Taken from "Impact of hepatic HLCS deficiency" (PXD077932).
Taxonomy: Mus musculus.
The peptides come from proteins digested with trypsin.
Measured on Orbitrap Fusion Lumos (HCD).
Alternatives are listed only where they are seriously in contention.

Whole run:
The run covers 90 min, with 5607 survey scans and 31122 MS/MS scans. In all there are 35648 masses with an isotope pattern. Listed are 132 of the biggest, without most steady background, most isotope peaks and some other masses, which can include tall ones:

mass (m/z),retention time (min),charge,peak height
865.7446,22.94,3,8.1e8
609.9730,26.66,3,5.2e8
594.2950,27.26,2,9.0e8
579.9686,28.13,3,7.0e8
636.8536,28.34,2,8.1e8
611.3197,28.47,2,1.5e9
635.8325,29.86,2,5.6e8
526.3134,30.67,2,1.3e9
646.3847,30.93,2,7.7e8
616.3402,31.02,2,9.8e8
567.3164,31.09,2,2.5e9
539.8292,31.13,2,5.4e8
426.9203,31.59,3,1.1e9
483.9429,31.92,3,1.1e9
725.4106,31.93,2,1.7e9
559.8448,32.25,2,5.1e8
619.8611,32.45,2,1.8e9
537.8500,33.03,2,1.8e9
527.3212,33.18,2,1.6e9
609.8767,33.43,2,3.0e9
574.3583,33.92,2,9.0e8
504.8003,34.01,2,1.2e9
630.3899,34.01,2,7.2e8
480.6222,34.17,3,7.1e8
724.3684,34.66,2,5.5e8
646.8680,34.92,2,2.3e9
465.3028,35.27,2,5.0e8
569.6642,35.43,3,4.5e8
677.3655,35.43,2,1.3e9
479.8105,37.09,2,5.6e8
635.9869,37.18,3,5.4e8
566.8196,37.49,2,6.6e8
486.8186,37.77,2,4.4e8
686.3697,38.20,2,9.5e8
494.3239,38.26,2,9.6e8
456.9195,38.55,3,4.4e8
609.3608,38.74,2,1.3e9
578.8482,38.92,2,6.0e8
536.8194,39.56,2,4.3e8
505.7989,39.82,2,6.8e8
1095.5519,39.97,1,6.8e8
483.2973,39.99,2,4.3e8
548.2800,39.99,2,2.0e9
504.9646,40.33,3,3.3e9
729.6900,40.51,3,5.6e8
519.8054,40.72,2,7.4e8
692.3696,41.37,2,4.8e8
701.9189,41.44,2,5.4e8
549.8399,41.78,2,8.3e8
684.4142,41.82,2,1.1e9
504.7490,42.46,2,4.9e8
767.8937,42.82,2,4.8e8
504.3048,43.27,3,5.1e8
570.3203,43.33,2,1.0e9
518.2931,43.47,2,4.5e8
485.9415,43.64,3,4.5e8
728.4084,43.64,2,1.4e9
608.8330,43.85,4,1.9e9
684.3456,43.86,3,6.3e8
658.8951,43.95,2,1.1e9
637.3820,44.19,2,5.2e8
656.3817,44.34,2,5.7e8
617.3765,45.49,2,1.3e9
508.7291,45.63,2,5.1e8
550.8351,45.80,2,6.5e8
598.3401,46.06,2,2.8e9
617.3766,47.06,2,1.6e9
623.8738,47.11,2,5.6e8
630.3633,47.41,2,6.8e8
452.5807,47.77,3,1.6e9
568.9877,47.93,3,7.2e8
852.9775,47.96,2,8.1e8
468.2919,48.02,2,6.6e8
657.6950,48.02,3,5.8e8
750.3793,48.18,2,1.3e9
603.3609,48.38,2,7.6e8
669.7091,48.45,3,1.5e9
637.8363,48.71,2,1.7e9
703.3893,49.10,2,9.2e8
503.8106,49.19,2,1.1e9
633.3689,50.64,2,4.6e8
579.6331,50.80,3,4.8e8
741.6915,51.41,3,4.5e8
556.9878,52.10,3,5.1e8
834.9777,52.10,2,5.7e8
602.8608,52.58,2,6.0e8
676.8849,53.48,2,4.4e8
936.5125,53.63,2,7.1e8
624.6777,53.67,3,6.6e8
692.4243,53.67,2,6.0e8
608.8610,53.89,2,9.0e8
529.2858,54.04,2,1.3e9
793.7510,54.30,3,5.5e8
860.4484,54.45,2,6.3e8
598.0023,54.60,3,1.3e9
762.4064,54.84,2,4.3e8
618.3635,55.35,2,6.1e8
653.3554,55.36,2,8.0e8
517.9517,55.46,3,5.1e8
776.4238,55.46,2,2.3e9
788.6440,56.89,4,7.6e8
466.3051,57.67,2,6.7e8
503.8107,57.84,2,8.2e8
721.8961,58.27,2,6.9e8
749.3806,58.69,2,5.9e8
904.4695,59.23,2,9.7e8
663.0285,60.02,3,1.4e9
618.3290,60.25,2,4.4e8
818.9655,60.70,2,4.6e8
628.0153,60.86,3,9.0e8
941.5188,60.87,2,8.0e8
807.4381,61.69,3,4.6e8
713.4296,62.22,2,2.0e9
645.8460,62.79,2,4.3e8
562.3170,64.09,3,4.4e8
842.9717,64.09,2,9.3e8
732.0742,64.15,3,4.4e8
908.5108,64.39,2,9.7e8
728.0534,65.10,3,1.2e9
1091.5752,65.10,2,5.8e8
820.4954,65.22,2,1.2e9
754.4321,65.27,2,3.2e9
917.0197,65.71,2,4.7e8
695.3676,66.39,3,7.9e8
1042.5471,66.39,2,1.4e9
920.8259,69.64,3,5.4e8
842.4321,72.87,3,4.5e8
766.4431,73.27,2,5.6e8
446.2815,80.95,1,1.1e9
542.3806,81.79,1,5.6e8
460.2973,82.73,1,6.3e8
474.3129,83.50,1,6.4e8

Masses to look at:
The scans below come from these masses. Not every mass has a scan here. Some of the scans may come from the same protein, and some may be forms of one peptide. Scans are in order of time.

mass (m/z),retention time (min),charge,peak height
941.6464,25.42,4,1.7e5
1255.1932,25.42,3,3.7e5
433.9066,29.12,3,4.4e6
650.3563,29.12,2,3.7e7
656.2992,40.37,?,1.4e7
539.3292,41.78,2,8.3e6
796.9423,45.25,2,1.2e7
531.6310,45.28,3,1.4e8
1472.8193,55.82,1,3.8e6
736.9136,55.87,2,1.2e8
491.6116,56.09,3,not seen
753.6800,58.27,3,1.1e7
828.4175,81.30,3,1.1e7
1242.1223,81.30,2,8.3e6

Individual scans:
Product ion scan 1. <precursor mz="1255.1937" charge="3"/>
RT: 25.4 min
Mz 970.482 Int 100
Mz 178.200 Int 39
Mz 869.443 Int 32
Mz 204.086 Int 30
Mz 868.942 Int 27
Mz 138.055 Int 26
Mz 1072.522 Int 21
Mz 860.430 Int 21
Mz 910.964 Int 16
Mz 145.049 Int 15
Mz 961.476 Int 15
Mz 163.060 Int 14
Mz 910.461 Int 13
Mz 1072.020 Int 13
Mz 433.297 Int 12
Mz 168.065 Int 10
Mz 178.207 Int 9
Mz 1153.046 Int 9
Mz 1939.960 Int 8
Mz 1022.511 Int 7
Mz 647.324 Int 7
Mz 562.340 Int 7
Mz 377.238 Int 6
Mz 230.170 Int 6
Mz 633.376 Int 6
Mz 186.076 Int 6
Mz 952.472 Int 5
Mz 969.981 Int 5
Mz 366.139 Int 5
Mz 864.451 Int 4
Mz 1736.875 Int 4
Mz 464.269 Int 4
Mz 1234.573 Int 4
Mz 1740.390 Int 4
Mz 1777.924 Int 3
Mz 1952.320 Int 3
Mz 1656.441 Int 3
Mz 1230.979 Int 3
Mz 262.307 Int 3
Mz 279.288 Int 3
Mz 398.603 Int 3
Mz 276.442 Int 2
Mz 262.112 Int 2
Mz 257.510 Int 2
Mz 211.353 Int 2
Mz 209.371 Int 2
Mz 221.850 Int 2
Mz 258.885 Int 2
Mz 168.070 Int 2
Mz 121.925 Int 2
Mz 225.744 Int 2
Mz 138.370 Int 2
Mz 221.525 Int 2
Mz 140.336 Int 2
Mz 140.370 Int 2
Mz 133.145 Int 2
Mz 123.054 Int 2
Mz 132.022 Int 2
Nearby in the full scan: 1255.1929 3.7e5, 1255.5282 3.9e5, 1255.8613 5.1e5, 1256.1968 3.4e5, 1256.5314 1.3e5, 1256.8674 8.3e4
Fragment annotation: 433.30 is y2 +GK(tmt), 562.34 is y3 +E, 633.38 is y4 +A, 864.45 is y6 +C(cam)A, 1022.51 is y8 +GT, 377.24 is b1 +(tmt)-F, 464.27 is b2 +S, 138.06 is HexNAc fragment oxonium, 168.07 is HexNAc-2H2O oxonium, 186.08 is HexNAc-H2O oxonium, 204.09 is HexNAc oxonium, 366.14 is HexHexNAc oxonium, 647.32 is Y1+++, 868.94 is Y0++, 970.48 is Y1++, 1072.02 is Y2++, 1153.05 is Y3++, 1736.88 is Y0, 1939.96 is Y1, 230.17 is cleaved tag, 869.44 is Y0++ iso1, 1072.52 is Y2++ iso1
Peptide call: (tmt)-FSHN(HexNAc2Hex10)GTC(cam)AAEGK(tmt)
Confidence: 90%
Protein: Complement factor I (Cfi, Q61129)

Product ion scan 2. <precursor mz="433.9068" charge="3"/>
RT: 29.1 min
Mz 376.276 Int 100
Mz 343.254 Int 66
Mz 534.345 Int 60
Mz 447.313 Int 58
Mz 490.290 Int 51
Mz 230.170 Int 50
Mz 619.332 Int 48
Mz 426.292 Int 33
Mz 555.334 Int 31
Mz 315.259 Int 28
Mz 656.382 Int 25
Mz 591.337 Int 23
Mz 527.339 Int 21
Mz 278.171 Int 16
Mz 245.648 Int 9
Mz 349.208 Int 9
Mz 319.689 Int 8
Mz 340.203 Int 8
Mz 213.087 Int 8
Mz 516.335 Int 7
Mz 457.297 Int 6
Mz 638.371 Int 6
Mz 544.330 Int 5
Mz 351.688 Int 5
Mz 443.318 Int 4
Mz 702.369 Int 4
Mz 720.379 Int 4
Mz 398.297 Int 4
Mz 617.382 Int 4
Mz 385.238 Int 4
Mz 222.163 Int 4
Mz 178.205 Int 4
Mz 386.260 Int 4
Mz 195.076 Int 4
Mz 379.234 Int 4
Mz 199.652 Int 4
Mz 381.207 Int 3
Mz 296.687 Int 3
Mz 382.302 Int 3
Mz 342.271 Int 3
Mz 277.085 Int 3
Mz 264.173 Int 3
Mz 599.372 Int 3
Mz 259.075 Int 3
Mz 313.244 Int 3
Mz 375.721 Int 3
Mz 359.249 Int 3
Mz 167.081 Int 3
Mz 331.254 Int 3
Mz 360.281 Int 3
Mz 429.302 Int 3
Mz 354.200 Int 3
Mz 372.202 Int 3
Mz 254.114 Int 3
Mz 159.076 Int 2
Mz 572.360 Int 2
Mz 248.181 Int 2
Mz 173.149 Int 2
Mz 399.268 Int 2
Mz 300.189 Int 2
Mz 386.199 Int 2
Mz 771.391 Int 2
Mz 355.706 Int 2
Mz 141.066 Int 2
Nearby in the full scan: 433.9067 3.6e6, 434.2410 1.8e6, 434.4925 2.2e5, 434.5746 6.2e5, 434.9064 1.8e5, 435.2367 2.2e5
Fragment annotation: 376.28 is y1 +K(tmt), 447.31 is y2 +A, 534.35 is y3 +S, 343.25 is b1 +(tmt)-I, 490.29 is b2 +M(ox), 619.33 is b3 +E, 359.25 is y1-NH3, 429.30 is y2-H2O, 516.34 is y3-H2O, 617.38 is y4-CH4SO, 426.29 is b2-CH4SO, 555.33 is b3-CH4SO, 702.37 is b4-CH4SO, 315.26 is a1, 591.34 is a3, 141.07 is int SA-H2O, 159.08 is int SA, 259.08 is int M(ox)E-H2O, 277.09 is int M(ox)E, 230.17 is cleaved tag
Peptide call: (tmt)-IM(ox)EM(ox)SAK(tmt)
Confidence: 99%
Protein: 4-trimethylaminobutyraldehyde dehydrogenase (Aldh9a1, Q9JLJ2)

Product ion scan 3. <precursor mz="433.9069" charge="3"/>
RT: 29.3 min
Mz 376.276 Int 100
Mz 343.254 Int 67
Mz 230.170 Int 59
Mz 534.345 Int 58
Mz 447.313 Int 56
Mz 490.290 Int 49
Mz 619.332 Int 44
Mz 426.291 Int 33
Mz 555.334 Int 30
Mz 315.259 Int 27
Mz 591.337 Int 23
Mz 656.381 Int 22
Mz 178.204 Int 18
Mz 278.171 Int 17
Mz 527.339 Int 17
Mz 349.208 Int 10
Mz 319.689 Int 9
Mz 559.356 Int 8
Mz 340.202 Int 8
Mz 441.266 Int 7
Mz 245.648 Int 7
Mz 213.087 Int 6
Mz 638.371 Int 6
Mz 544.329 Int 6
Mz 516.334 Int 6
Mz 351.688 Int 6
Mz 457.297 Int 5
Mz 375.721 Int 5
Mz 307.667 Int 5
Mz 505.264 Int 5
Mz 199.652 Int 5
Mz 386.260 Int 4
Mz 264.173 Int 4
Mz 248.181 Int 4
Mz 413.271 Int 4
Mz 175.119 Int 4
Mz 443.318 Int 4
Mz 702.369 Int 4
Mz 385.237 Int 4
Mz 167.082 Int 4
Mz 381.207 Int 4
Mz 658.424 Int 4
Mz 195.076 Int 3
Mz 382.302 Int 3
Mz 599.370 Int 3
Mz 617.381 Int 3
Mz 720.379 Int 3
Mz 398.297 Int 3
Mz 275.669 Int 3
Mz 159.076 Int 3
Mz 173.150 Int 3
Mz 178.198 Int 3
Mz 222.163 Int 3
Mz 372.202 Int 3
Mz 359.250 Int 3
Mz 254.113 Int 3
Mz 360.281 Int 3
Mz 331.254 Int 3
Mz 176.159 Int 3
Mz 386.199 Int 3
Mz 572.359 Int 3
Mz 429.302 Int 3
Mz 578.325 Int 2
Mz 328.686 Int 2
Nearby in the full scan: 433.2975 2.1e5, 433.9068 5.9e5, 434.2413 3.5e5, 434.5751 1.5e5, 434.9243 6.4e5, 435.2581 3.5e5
The same precursor as scan 2 and at about the same time. The peaks in common include that scan's b1, b2, b3, y1, y2 and y3.
Fragment annotation: 376.28 is y1 +K(tmt), 447.31 is y2 +A, 534.35 is y3 +S, 343.25 is b1 +(tmt)-I, 490.29 is b2 +M(ox), 619.33 is b3 +E, 359.25 is y1-NH3, 429.30 is y2-H2O, 516.33 is y3-H2O, 617.38 is y4-CH4SO, 426.29 is b2-CH4SO, 555.33 is b3-CH4SO, 702.37 is b4-CH4SO, 315.26 is a1, 591.34 is a3, 159.08 is int SA, 230.17 is cleaved tag
Peptide call: (tmt)-IM(ox)EM(ox)SAK(tmt)
Confidence: 99%
Protein: 4-trimethylaminobutyraldehyde dehydrogenase (Aldh9a1, Q9JLJ2)

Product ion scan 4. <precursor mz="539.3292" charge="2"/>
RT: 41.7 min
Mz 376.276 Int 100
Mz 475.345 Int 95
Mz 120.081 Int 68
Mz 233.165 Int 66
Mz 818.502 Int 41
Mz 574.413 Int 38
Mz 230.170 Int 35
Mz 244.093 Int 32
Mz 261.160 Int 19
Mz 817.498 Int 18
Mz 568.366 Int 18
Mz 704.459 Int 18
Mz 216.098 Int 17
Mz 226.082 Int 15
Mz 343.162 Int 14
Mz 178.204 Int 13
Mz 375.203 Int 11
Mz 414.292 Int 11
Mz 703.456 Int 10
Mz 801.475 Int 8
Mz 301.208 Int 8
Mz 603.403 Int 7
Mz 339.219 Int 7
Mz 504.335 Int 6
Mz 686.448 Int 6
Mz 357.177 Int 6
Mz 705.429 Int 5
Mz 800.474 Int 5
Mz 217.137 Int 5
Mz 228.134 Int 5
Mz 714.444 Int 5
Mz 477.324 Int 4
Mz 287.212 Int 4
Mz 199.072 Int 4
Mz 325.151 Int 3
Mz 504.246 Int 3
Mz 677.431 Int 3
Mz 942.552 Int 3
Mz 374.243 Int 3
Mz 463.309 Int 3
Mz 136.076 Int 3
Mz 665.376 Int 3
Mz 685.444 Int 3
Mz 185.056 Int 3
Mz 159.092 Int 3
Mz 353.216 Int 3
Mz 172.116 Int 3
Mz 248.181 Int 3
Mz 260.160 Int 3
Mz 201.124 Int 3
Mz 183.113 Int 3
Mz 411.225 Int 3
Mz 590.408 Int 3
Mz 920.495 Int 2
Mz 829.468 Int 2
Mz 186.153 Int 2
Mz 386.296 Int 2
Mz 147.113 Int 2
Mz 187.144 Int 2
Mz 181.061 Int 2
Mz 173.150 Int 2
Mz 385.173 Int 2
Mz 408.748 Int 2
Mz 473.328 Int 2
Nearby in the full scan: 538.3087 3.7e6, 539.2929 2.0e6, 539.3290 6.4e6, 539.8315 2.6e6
Fragment annotation: 376.28 is y1 +K(tmt), 475.35 is y2 +V, 574.41 is y3 +V, 703.46 is y4 +E, 817.50 is y5 +N, 261.16 is b2 +FI, 375.20 is b3 +N, 504.25 is b4 +E, 685.44 is y4-H2O, 800.47 is y5-NH3, 233.17 is a2, 216.10 is int NE-CO, 226.08 is int NE-H2O, 228.13 is int IN, 244.09 is int NE, 325.15 is int NEV-H2O, 343.16 is int NEV, 357.18 is int INE, 120.08 is imm(F), 230.17 is cleaved tag
Peptide call: FINEVVK(tmt)
Confidence: 98%
Protein: 4-trimethylaminobutyraldehyde dehydrogenase (Aldh9a1, Q9JLJ2)

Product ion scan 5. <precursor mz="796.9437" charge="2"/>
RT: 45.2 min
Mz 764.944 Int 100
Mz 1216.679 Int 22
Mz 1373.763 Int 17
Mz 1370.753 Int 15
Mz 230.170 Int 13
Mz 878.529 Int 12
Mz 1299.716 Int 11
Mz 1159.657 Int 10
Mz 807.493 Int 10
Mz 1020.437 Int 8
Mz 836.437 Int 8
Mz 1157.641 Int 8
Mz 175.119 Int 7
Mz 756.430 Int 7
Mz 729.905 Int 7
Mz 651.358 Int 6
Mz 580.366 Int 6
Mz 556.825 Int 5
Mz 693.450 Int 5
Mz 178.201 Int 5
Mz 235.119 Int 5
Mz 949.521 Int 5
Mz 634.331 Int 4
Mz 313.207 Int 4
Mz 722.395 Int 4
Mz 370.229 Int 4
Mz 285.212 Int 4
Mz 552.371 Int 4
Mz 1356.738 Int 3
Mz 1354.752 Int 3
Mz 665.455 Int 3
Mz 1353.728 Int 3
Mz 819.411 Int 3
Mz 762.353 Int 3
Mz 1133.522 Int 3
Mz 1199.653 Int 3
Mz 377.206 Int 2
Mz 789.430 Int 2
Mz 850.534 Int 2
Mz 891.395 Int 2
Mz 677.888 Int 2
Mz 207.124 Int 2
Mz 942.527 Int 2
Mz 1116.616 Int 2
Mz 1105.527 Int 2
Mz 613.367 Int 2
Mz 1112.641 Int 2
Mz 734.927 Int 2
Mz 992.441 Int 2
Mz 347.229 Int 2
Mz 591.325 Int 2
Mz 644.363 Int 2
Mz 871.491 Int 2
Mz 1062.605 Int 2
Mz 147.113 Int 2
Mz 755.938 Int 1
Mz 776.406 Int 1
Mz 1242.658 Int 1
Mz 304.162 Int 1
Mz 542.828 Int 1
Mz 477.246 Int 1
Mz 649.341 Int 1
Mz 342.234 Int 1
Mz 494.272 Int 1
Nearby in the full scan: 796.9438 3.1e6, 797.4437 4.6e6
Fragment annotation: 175.12 is y1 +R, 304.16 is y2 +E, 651.36 is y5 +PHL, 722.40 is y6 +A, 836.44 is y7 +N, 949.52 is y8 +I, 1062.61 is y9 +L, 1159.66 is y10 +P, 1216.68 is y11 +G, 377.21 is b1 +(tmt)-M(ox), 644.36 is b4 +GPL, 871.49 is b6 +IN, 942.53 is b7 +A, 634.33 is y5-NH3, 819.41 is y7-NH3, 1199.65 is y11-NH3, 370.23 is b2-CH4SO, 580.37 is b4-CH4SO, 693.45 is b5-CH4SO, 807.49 is b6-CH4SO, 878.53 is b7-CH4SO, 1112.64 is b9-CH4SO, 764.94 is prec-CH4SO++, 477.25 is int PHLE, 230.17 is cleaved tag
Peptide call: (tmt)-M(ox)GPLINAPHLER
Confidence: 99%
Protein: 4-trimethylaminobutyraldehyde dehydrogenase (Aldh9a1, Q9JLJ2)

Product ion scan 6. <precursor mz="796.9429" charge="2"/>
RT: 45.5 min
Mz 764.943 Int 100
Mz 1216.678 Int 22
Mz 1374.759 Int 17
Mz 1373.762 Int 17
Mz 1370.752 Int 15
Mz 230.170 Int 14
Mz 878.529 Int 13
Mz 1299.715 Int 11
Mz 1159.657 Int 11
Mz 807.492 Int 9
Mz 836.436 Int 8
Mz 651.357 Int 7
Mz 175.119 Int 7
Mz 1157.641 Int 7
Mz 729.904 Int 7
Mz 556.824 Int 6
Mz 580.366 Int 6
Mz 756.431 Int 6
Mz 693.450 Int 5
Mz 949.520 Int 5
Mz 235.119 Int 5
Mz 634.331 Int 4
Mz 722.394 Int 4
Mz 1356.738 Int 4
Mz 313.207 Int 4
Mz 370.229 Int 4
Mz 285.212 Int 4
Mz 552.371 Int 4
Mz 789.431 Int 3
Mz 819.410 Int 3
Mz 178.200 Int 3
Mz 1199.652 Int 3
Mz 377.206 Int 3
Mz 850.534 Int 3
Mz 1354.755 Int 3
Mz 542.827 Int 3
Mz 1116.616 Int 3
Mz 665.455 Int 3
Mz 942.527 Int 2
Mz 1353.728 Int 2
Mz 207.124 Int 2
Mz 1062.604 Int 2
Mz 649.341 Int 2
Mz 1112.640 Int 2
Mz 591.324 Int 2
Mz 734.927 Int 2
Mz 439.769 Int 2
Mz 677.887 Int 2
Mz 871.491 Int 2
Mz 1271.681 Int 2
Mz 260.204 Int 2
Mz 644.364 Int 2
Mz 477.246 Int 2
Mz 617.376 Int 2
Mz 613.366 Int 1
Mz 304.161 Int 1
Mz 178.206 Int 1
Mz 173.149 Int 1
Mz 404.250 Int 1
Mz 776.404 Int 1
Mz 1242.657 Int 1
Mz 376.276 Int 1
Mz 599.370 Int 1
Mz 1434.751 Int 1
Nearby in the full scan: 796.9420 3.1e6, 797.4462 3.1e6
The same precursor as scan 5 and at about the same time. Shared peaks include scan 5's y2, y5, y6, y7, y8, y9, y10 and y11.
Fragment annotation: 175.12 is y1 +R, 304.16 is y2 +E, 651.36 is y5 +PHL, 722.39 is y6 +A, 836.44 is y7 +N, 949.52 is y8 +I, 1062.60 is y9 +L, 1159.66 is y10 +P, 1216.68 is y11 +G, 377.21 is b1 +(tmt)-M(ox), 644.36 is b4 +GPL, 871.49 is b6 +IN, 942.53 is b7 +A, 634.33 is y5-NH3, 819.41 is y7-NH3, 1199.65 is y11-NH3, 370.23 is b2-CH4SO, 580.37 is b4-CH4SO, 693.45 is b5-CH4SO, 807.49 is b6-CH4SO, 878.53 is b7-CH4SO, 1112.64 is b9-CH4SO, 764.94 is prec-CH4SO++, 477.25 is int PHLE, 230.17 is cleaved tag
Peptide call: (tmt)-M(ox)GPLINAPHLER
Confidence: 99%
Protein: 4-trimethylaminobutyraldehyde dehydrogenase (Aldh9a1, Q9JLJ2)

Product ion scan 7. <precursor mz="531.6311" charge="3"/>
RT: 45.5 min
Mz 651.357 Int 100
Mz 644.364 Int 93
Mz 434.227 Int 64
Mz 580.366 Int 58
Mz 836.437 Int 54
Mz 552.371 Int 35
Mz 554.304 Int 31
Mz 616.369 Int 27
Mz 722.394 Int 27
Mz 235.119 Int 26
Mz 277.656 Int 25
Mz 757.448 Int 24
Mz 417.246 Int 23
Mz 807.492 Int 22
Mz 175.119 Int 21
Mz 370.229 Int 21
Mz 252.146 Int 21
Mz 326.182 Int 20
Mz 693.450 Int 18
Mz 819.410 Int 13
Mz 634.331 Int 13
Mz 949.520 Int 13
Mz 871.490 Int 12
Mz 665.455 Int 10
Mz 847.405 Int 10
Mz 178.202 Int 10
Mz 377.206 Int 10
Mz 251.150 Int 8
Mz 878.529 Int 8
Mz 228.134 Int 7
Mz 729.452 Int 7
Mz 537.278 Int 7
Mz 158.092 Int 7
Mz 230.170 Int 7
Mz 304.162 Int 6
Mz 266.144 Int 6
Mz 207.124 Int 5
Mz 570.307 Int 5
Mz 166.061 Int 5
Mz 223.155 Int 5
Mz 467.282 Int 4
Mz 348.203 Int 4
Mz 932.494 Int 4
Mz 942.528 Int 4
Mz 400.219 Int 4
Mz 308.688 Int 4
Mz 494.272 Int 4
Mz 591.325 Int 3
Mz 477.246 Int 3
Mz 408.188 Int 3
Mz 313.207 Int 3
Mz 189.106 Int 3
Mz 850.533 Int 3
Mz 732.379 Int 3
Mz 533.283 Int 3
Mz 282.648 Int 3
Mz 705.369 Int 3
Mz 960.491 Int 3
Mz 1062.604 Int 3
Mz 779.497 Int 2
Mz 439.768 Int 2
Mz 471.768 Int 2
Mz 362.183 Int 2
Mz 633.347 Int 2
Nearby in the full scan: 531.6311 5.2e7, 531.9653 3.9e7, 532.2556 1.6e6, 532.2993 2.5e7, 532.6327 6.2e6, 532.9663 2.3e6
The same neutral mass as scan 6, at another charge and at about the same time. Recurring here: that scan's b7, y1, y2, y5, y6, y7, y8 and y9.
Fragment annotation: 175.12 is y1 +R, 304.16 is y2 +E, 417.25 is y3 +L, 554.30 is y4 +H, 277.66 is y4++, 651.36 is y5 +P, 326.18 is y5++, 722.39 is y6 +A, 836.44 is y7 +N, 949.52 is y8 +I, 1062.60 is y9 +L, 377.21 is b1 +(tmt)-M(ox), 434.23 is b2 +G, 644.36 is b4 +PL, 757.45 is b5 +I, 871.49 is b6 +N, 942.53 is b7 +A, 158.09 is y1-NH3, 400.22 is y3-NH3, 537.28 is y4-NH3, 633.35 is y5-H2O, 634.33 is y5-NH3, 705.37 is y6-NH3, 819.41 is y7-NH3, 932.49 is y8-NH3, 370.23 is b2-CH4SO, 467.28 is b3-CH4SO, 580.37 is b4-CH4SO, 693.45 is b5-CH4SO, 807.49 is b6-CH4SO, 878.53 is b7-CH4SO, 616.37 is a4, 729.45 is a5, 207.12 is int PH-CO, 223.16 is int HL-CO, 228.13 is int IN, 235.12 is int PH, 251.15 is int HL, 348.20 is int PHL, 477.25 is int PHLE, 230.17 is cleaved tag
Peptide call: (tmt)-M(ox)GPLINAPHLER
Confidence: 99%
Protein: 4-trimethylaminobutyraldehyde dehydrogenase (Aldh9a1, Q9JLJ2)

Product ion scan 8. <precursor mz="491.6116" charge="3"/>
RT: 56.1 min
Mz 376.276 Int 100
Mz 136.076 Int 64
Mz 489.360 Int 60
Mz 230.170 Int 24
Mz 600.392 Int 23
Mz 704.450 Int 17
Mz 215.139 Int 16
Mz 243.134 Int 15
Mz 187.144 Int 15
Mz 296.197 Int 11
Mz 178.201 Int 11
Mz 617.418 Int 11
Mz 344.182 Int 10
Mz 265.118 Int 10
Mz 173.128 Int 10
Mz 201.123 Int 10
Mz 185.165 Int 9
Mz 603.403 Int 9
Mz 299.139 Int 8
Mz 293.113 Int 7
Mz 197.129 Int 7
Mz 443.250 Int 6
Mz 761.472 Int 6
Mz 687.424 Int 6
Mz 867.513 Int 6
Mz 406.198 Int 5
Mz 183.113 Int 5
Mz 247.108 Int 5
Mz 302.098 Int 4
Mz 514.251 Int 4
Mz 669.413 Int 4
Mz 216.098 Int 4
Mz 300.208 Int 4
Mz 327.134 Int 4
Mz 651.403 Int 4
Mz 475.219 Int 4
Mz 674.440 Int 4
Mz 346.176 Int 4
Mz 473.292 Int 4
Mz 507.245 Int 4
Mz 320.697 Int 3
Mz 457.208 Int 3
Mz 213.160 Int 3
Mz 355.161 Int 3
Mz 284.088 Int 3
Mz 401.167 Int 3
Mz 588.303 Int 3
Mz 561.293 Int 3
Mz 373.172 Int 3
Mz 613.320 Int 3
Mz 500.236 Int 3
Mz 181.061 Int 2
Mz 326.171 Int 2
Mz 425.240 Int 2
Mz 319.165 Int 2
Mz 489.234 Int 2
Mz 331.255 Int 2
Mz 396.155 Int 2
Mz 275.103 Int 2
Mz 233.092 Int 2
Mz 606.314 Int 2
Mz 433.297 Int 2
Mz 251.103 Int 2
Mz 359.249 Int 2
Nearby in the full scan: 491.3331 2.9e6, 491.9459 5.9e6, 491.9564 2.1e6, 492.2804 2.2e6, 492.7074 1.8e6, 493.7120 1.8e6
Fragment annotation: 376.28 is y1 +K(tmt), 489.36 is y2 +L, 617.42 is y3 +Q, 704.45 is y4 +S, 867.51 is y5 +Y, 201.12 is b2 +VT, 443.25 is b4 +IE, 606.31 is b5 +Y, 359.25 is y1-NH3, 600.39 is y3-NH3, 687.42 is y4-NH3, 183.11 is b2-H2O, 296.20 is b3-H2O, 425.24 is b4-H2O, 588.30 is b5-H2O, 173.13 is a2, 187.14 is int TI-CO, 197.13 is int TI-H2O, 215.14 is int TI, 216.10 is int SQ, 233.09 is int YS-H2O, 243.13 is int IE, 251.10 is int YS, 265.12 is int EY-CO, 275.10 is int EY-H2O, 293.11 is int EY, 299.14 is int YY-CO, 326.17 is int TIE-H2O, 327.13 is int YY, 344.18 is int TIE, 406.20 is int IEY, 507.25 is int TIEY, 136.08 is imm(Y), 230.17 is cleaved tag
Peptide call: VTIEYYSQLK(tmt)
Confidence: 99%
Protein: 4-trimethylaminobutyraldehyde dehydrogenase (Aldh9a1, Q9JLJ2)

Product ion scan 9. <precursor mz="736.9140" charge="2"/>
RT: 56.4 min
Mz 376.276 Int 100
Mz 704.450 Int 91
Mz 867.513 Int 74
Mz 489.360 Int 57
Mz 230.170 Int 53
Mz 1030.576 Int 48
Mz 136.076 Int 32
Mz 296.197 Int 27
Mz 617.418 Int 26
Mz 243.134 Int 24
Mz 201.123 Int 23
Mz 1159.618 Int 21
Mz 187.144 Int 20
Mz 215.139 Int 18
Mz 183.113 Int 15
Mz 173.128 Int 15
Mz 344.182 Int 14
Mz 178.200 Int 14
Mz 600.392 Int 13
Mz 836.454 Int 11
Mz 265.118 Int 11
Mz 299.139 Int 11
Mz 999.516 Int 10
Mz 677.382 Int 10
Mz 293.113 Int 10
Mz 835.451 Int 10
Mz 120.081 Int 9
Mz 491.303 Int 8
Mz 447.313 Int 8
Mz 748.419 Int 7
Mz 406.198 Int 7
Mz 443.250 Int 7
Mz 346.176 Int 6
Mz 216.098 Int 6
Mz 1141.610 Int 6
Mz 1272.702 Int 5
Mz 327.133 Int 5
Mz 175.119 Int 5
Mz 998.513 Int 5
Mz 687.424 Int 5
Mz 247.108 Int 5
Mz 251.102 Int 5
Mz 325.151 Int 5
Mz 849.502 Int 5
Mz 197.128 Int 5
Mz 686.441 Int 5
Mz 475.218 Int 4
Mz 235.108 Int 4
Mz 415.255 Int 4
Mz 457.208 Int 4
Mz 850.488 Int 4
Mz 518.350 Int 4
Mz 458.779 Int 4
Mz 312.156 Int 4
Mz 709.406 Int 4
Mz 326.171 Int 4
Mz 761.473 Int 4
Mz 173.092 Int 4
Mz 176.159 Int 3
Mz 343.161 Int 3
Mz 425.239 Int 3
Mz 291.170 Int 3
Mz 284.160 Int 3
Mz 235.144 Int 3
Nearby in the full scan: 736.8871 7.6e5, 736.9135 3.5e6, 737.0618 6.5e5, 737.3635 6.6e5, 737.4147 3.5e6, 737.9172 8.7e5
The same neutral mass as scan 8, in a different charge state and at about the same time. The peaks in common include that scan's b2, b4, y1, y2, y3, y4 and y5.
Fragment annotation: 376.28 is y1 +K(tmt), 489.36 is y2 +L, 617.42 is y3 +Q, 704.45 is y4 +S, 867.51 is y5 +Y, 1030.58 is y6 +Y, 1159.62 is y7 +E, 1272.70 is y8 +I, 201.12 is b2 +VT, 443.25 is b4 +IE, 600.39 is y3-NH3, 686.44 is y4-H2O, 687.42 is y4-NH3, 849.50 is y5-H2O, 850.49 is y5-NH3, 1141.61 is y7-H2O, 183.11 is b2-H2O, 296.20 is b3-H2O, 425.24 is b4-H2O, 173.13 is a2, 415.26 is a4, 187.14 is int TI-CO, 197.13 is int TI-H2O, 215.14 is int TI, 216.10 is int SQ, 243.13 is int IE, 251.10 is int YS, 265.12 is int EY-CO, 293.11 is int EY, 299.14 is int YY-CO, 326.17 is int TIE-H2O, 327.13 is int YY, 344.18 is int TIE, 406.20 is int IEY, 136.08 is imm(Y), 230.17 is cleaved tag
Peptide call: VTIEYYSQLK(tmt)
Confidence: 99%
Protein: 4-trimethylaminobutyraldehyde dehydrogenase (Aldh9a1, Q9JLJ2)

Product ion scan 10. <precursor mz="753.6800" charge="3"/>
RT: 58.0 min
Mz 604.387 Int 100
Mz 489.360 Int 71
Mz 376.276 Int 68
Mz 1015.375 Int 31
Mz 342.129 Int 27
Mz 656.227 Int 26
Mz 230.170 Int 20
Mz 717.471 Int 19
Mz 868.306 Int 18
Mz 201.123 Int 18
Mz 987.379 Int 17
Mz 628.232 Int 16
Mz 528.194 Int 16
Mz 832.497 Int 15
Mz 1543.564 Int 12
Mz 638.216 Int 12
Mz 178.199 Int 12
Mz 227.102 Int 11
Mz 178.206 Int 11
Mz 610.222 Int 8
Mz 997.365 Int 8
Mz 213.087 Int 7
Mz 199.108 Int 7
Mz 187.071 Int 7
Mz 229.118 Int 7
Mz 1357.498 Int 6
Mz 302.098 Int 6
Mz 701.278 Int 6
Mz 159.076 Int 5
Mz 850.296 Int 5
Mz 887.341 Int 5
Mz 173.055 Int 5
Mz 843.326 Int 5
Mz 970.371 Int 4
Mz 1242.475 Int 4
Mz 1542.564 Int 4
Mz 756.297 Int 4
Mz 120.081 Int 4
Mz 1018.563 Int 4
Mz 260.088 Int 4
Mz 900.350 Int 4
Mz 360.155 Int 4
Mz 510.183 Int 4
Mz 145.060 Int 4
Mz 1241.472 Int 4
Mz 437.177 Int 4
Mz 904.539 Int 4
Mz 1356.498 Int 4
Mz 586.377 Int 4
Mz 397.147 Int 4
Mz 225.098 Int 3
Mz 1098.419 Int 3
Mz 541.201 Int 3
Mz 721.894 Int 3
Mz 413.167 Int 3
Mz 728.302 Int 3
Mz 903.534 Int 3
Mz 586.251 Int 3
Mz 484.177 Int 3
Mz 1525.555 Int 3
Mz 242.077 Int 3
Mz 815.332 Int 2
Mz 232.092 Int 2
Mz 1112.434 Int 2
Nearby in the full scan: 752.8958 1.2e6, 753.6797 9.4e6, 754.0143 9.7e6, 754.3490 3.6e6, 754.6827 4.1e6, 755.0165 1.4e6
Fragment annotation: 376.28 is y1 +K(tmt), 489.36 is y2 +L, 604.39 is y3 +D, 717.47 is y4 +I, 832.50 is y5 +D, 903.53 is y6 +A, 1018.56 is y7 +D, 173.06 is b2 +DG, 260.09 is b3 +S, 656.23 is b7, 868.31 is b9 +PD, 1015.38 is b10 +F, 1112.43 is b11 +P, 1241.47 is b12 +E, 1356.50 is b13 +D, 1542.56 is b15 +AD, 586.38 is y3-H2O, 242.08 is b3-H2O, 638.22 is b7-H2O, 850.30 is b9-H2O, 997.37 is b10-H2O, 145.06 is a2, 232.09 is a3, 628.23 is a7, 987.38 is a10, 159.08 is int DA-CO, 187.07 is int DA, 199.11 is int PE-CO, 201.12 is int DI-CO, 213.09 is int PD, 225.10 is int SH, 227.10 is int PE, 229.12 is int DI, 302.10 is int DAD, 342.13 is int PED, 360.16 is int PDF, 397.15 is int GDSH, 413.17 is int PEDA, 437.18 is int DSHP, 528.19 is int PEDAD, 586.25 is int PDFPE, 701.28 is int PDFPED, 120.08 is imm(F), 230.17 is cleaved tag, 1242.48 is b12 iso1
Peptide call: DGSGDSHPDFPEDADIDLK(tmt)
Confidence: 99%
Protein: Peptidyl-prolyl cis-trans isomerase D (Ppid, Q9CR16)

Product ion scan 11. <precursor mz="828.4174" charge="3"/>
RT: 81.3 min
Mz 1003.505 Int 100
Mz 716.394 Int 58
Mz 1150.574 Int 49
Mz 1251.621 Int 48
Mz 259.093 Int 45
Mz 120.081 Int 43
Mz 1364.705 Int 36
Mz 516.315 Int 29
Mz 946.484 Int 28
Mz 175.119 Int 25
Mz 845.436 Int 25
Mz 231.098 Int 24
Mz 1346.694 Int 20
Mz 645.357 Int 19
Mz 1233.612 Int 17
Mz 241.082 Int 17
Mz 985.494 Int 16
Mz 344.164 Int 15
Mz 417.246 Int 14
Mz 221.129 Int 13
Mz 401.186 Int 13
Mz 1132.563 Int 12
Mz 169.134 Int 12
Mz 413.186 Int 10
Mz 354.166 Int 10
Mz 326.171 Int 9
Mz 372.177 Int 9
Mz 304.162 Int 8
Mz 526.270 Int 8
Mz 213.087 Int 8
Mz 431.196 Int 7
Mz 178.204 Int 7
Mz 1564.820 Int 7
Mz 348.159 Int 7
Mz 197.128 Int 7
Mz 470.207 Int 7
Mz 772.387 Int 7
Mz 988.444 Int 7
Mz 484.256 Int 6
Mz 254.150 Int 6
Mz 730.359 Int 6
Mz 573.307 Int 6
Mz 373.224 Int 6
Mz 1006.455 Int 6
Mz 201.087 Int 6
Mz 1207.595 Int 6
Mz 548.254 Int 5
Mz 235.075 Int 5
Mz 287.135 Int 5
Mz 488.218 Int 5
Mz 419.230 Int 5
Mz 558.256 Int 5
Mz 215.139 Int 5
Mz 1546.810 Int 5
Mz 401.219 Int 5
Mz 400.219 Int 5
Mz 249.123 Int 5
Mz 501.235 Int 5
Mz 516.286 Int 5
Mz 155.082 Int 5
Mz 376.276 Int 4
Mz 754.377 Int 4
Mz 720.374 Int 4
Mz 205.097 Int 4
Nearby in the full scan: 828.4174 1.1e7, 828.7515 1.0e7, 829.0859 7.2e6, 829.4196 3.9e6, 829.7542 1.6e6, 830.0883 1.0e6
Fragment annotation: 175.12 is y1 +R, 304.16 is y2 +E, 417.25 is y3 +L, 516.32 is y4 +V, 645.36 is y5 +E, 716.39 is y6 +A, 845.44 is y7 +E, 946.48 is y8 +T, 1003.51 is y9 +G, 1150.57 is y10 +F, 1251.62 is y11 +T, 1364.71 is y12 +L, 1564.82 is y14 +SI, 259.09 is b2 +EE, 372.18 is b3 +I, 772.39 is b7, 1006.46 is b9 +M(ox)S, 287.14 is y2-NH3, 400.22 is y3-NH3, 985.49 is y9-H2O, 1132.56 is y10-H2O, 1233.61 is y11-H2O, 1346.69 is y12-H2O, 1546.81 is y14-H2O, 241.08 is b2-H2O, 354.17 is b3-H2O, 501.24 is b4-H2O, 558.26 is b5-H2O, 754.38 is b7-H2O, 988.44 is b9-H2O, 231.10 is a2, 155.08 is int GP, 169.13 is int PV-CO, 197.13 is int PV, 201.09 is int EA, 205.10 is int FG, 215.14 is int LT, 221.13 is int TF-CO, 235.08 is int M(ox)S, 249.12 is int TF, 254.15 is int GPV, 344.16 is int PVM(ox), 348.16 is int M(ox)SI, 401.19 is int GPVM(ox), 401.22 is int FGPV, 419.23 is int LTFG, 431.20 is int PVM(ox)S, 120.08 is imm(F)
Peptide call: EEIFGPVM(ox)SILTFGTEAEVLER
Confidence: 99%
Protein: 4-trimethylaminobutyraldehyde dehydrogenase (Aldh9a1, Q9JLJ2)

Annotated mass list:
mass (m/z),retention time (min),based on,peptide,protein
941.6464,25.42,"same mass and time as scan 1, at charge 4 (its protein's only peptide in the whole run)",(tmt)-FSHN(HexNAc2Hex10)GTC(cam)AAEGK(tmt),Cfi (rests on one peptide)
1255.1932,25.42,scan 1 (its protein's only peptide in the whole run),(tmt)-FSHN(HexNAc2Hex10)GTC(cam)AAEGK(tmt),Cfi (rests on one peptide)
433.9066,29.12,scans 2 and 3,(tmt)-IM(ox)EM(ox)SAK(tmt),Aldh9a1
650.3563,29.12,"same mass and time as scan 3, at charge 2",(tmt)-IM(ox)EM(ox)SAK(tmt),Aldh9a1
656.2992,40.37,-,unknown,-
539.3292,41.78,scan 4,FINEVVK(tmt),Aldh9a1
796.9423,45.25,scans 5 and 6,(tmt)-M(ox)GPLINAPHLER,Aldh9a1
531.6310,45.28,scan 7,(tmt)-M(ox)GPLINAPHLER,Aldh9a1
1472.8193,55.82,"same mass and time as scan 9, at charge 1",VTIEYYSQLK(tmt),Aldh9a1
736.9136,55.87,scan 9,VTIEYYSQLK(tmt),Aldh9a1
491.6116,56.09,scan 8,VTIEYYSQLK(tmt),Aldh9a1
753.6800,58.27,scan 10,DGSGDSHPDFPEDADIDLK(tmt),Ppid
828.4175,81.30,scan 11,EEIFGPVM(ox)SILTFGTEAEVLER,Aldh9a1
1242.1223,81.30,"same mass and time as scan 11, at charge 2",EEIFGPVM(ox)SILTFGTEAEVLER,Aldh9a1

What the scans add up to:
- Scans 2, 3, 4, 5, 6, 7, 8, 9 and 11: 5 peptides of 4-trimethylaminobutyraldehyde dehydrogenase (Aldh9a1, Q9JLJ2). These scans cover residues 240-246, 304-310, 327-338, 390-411 and 472-481 of its 494 residues.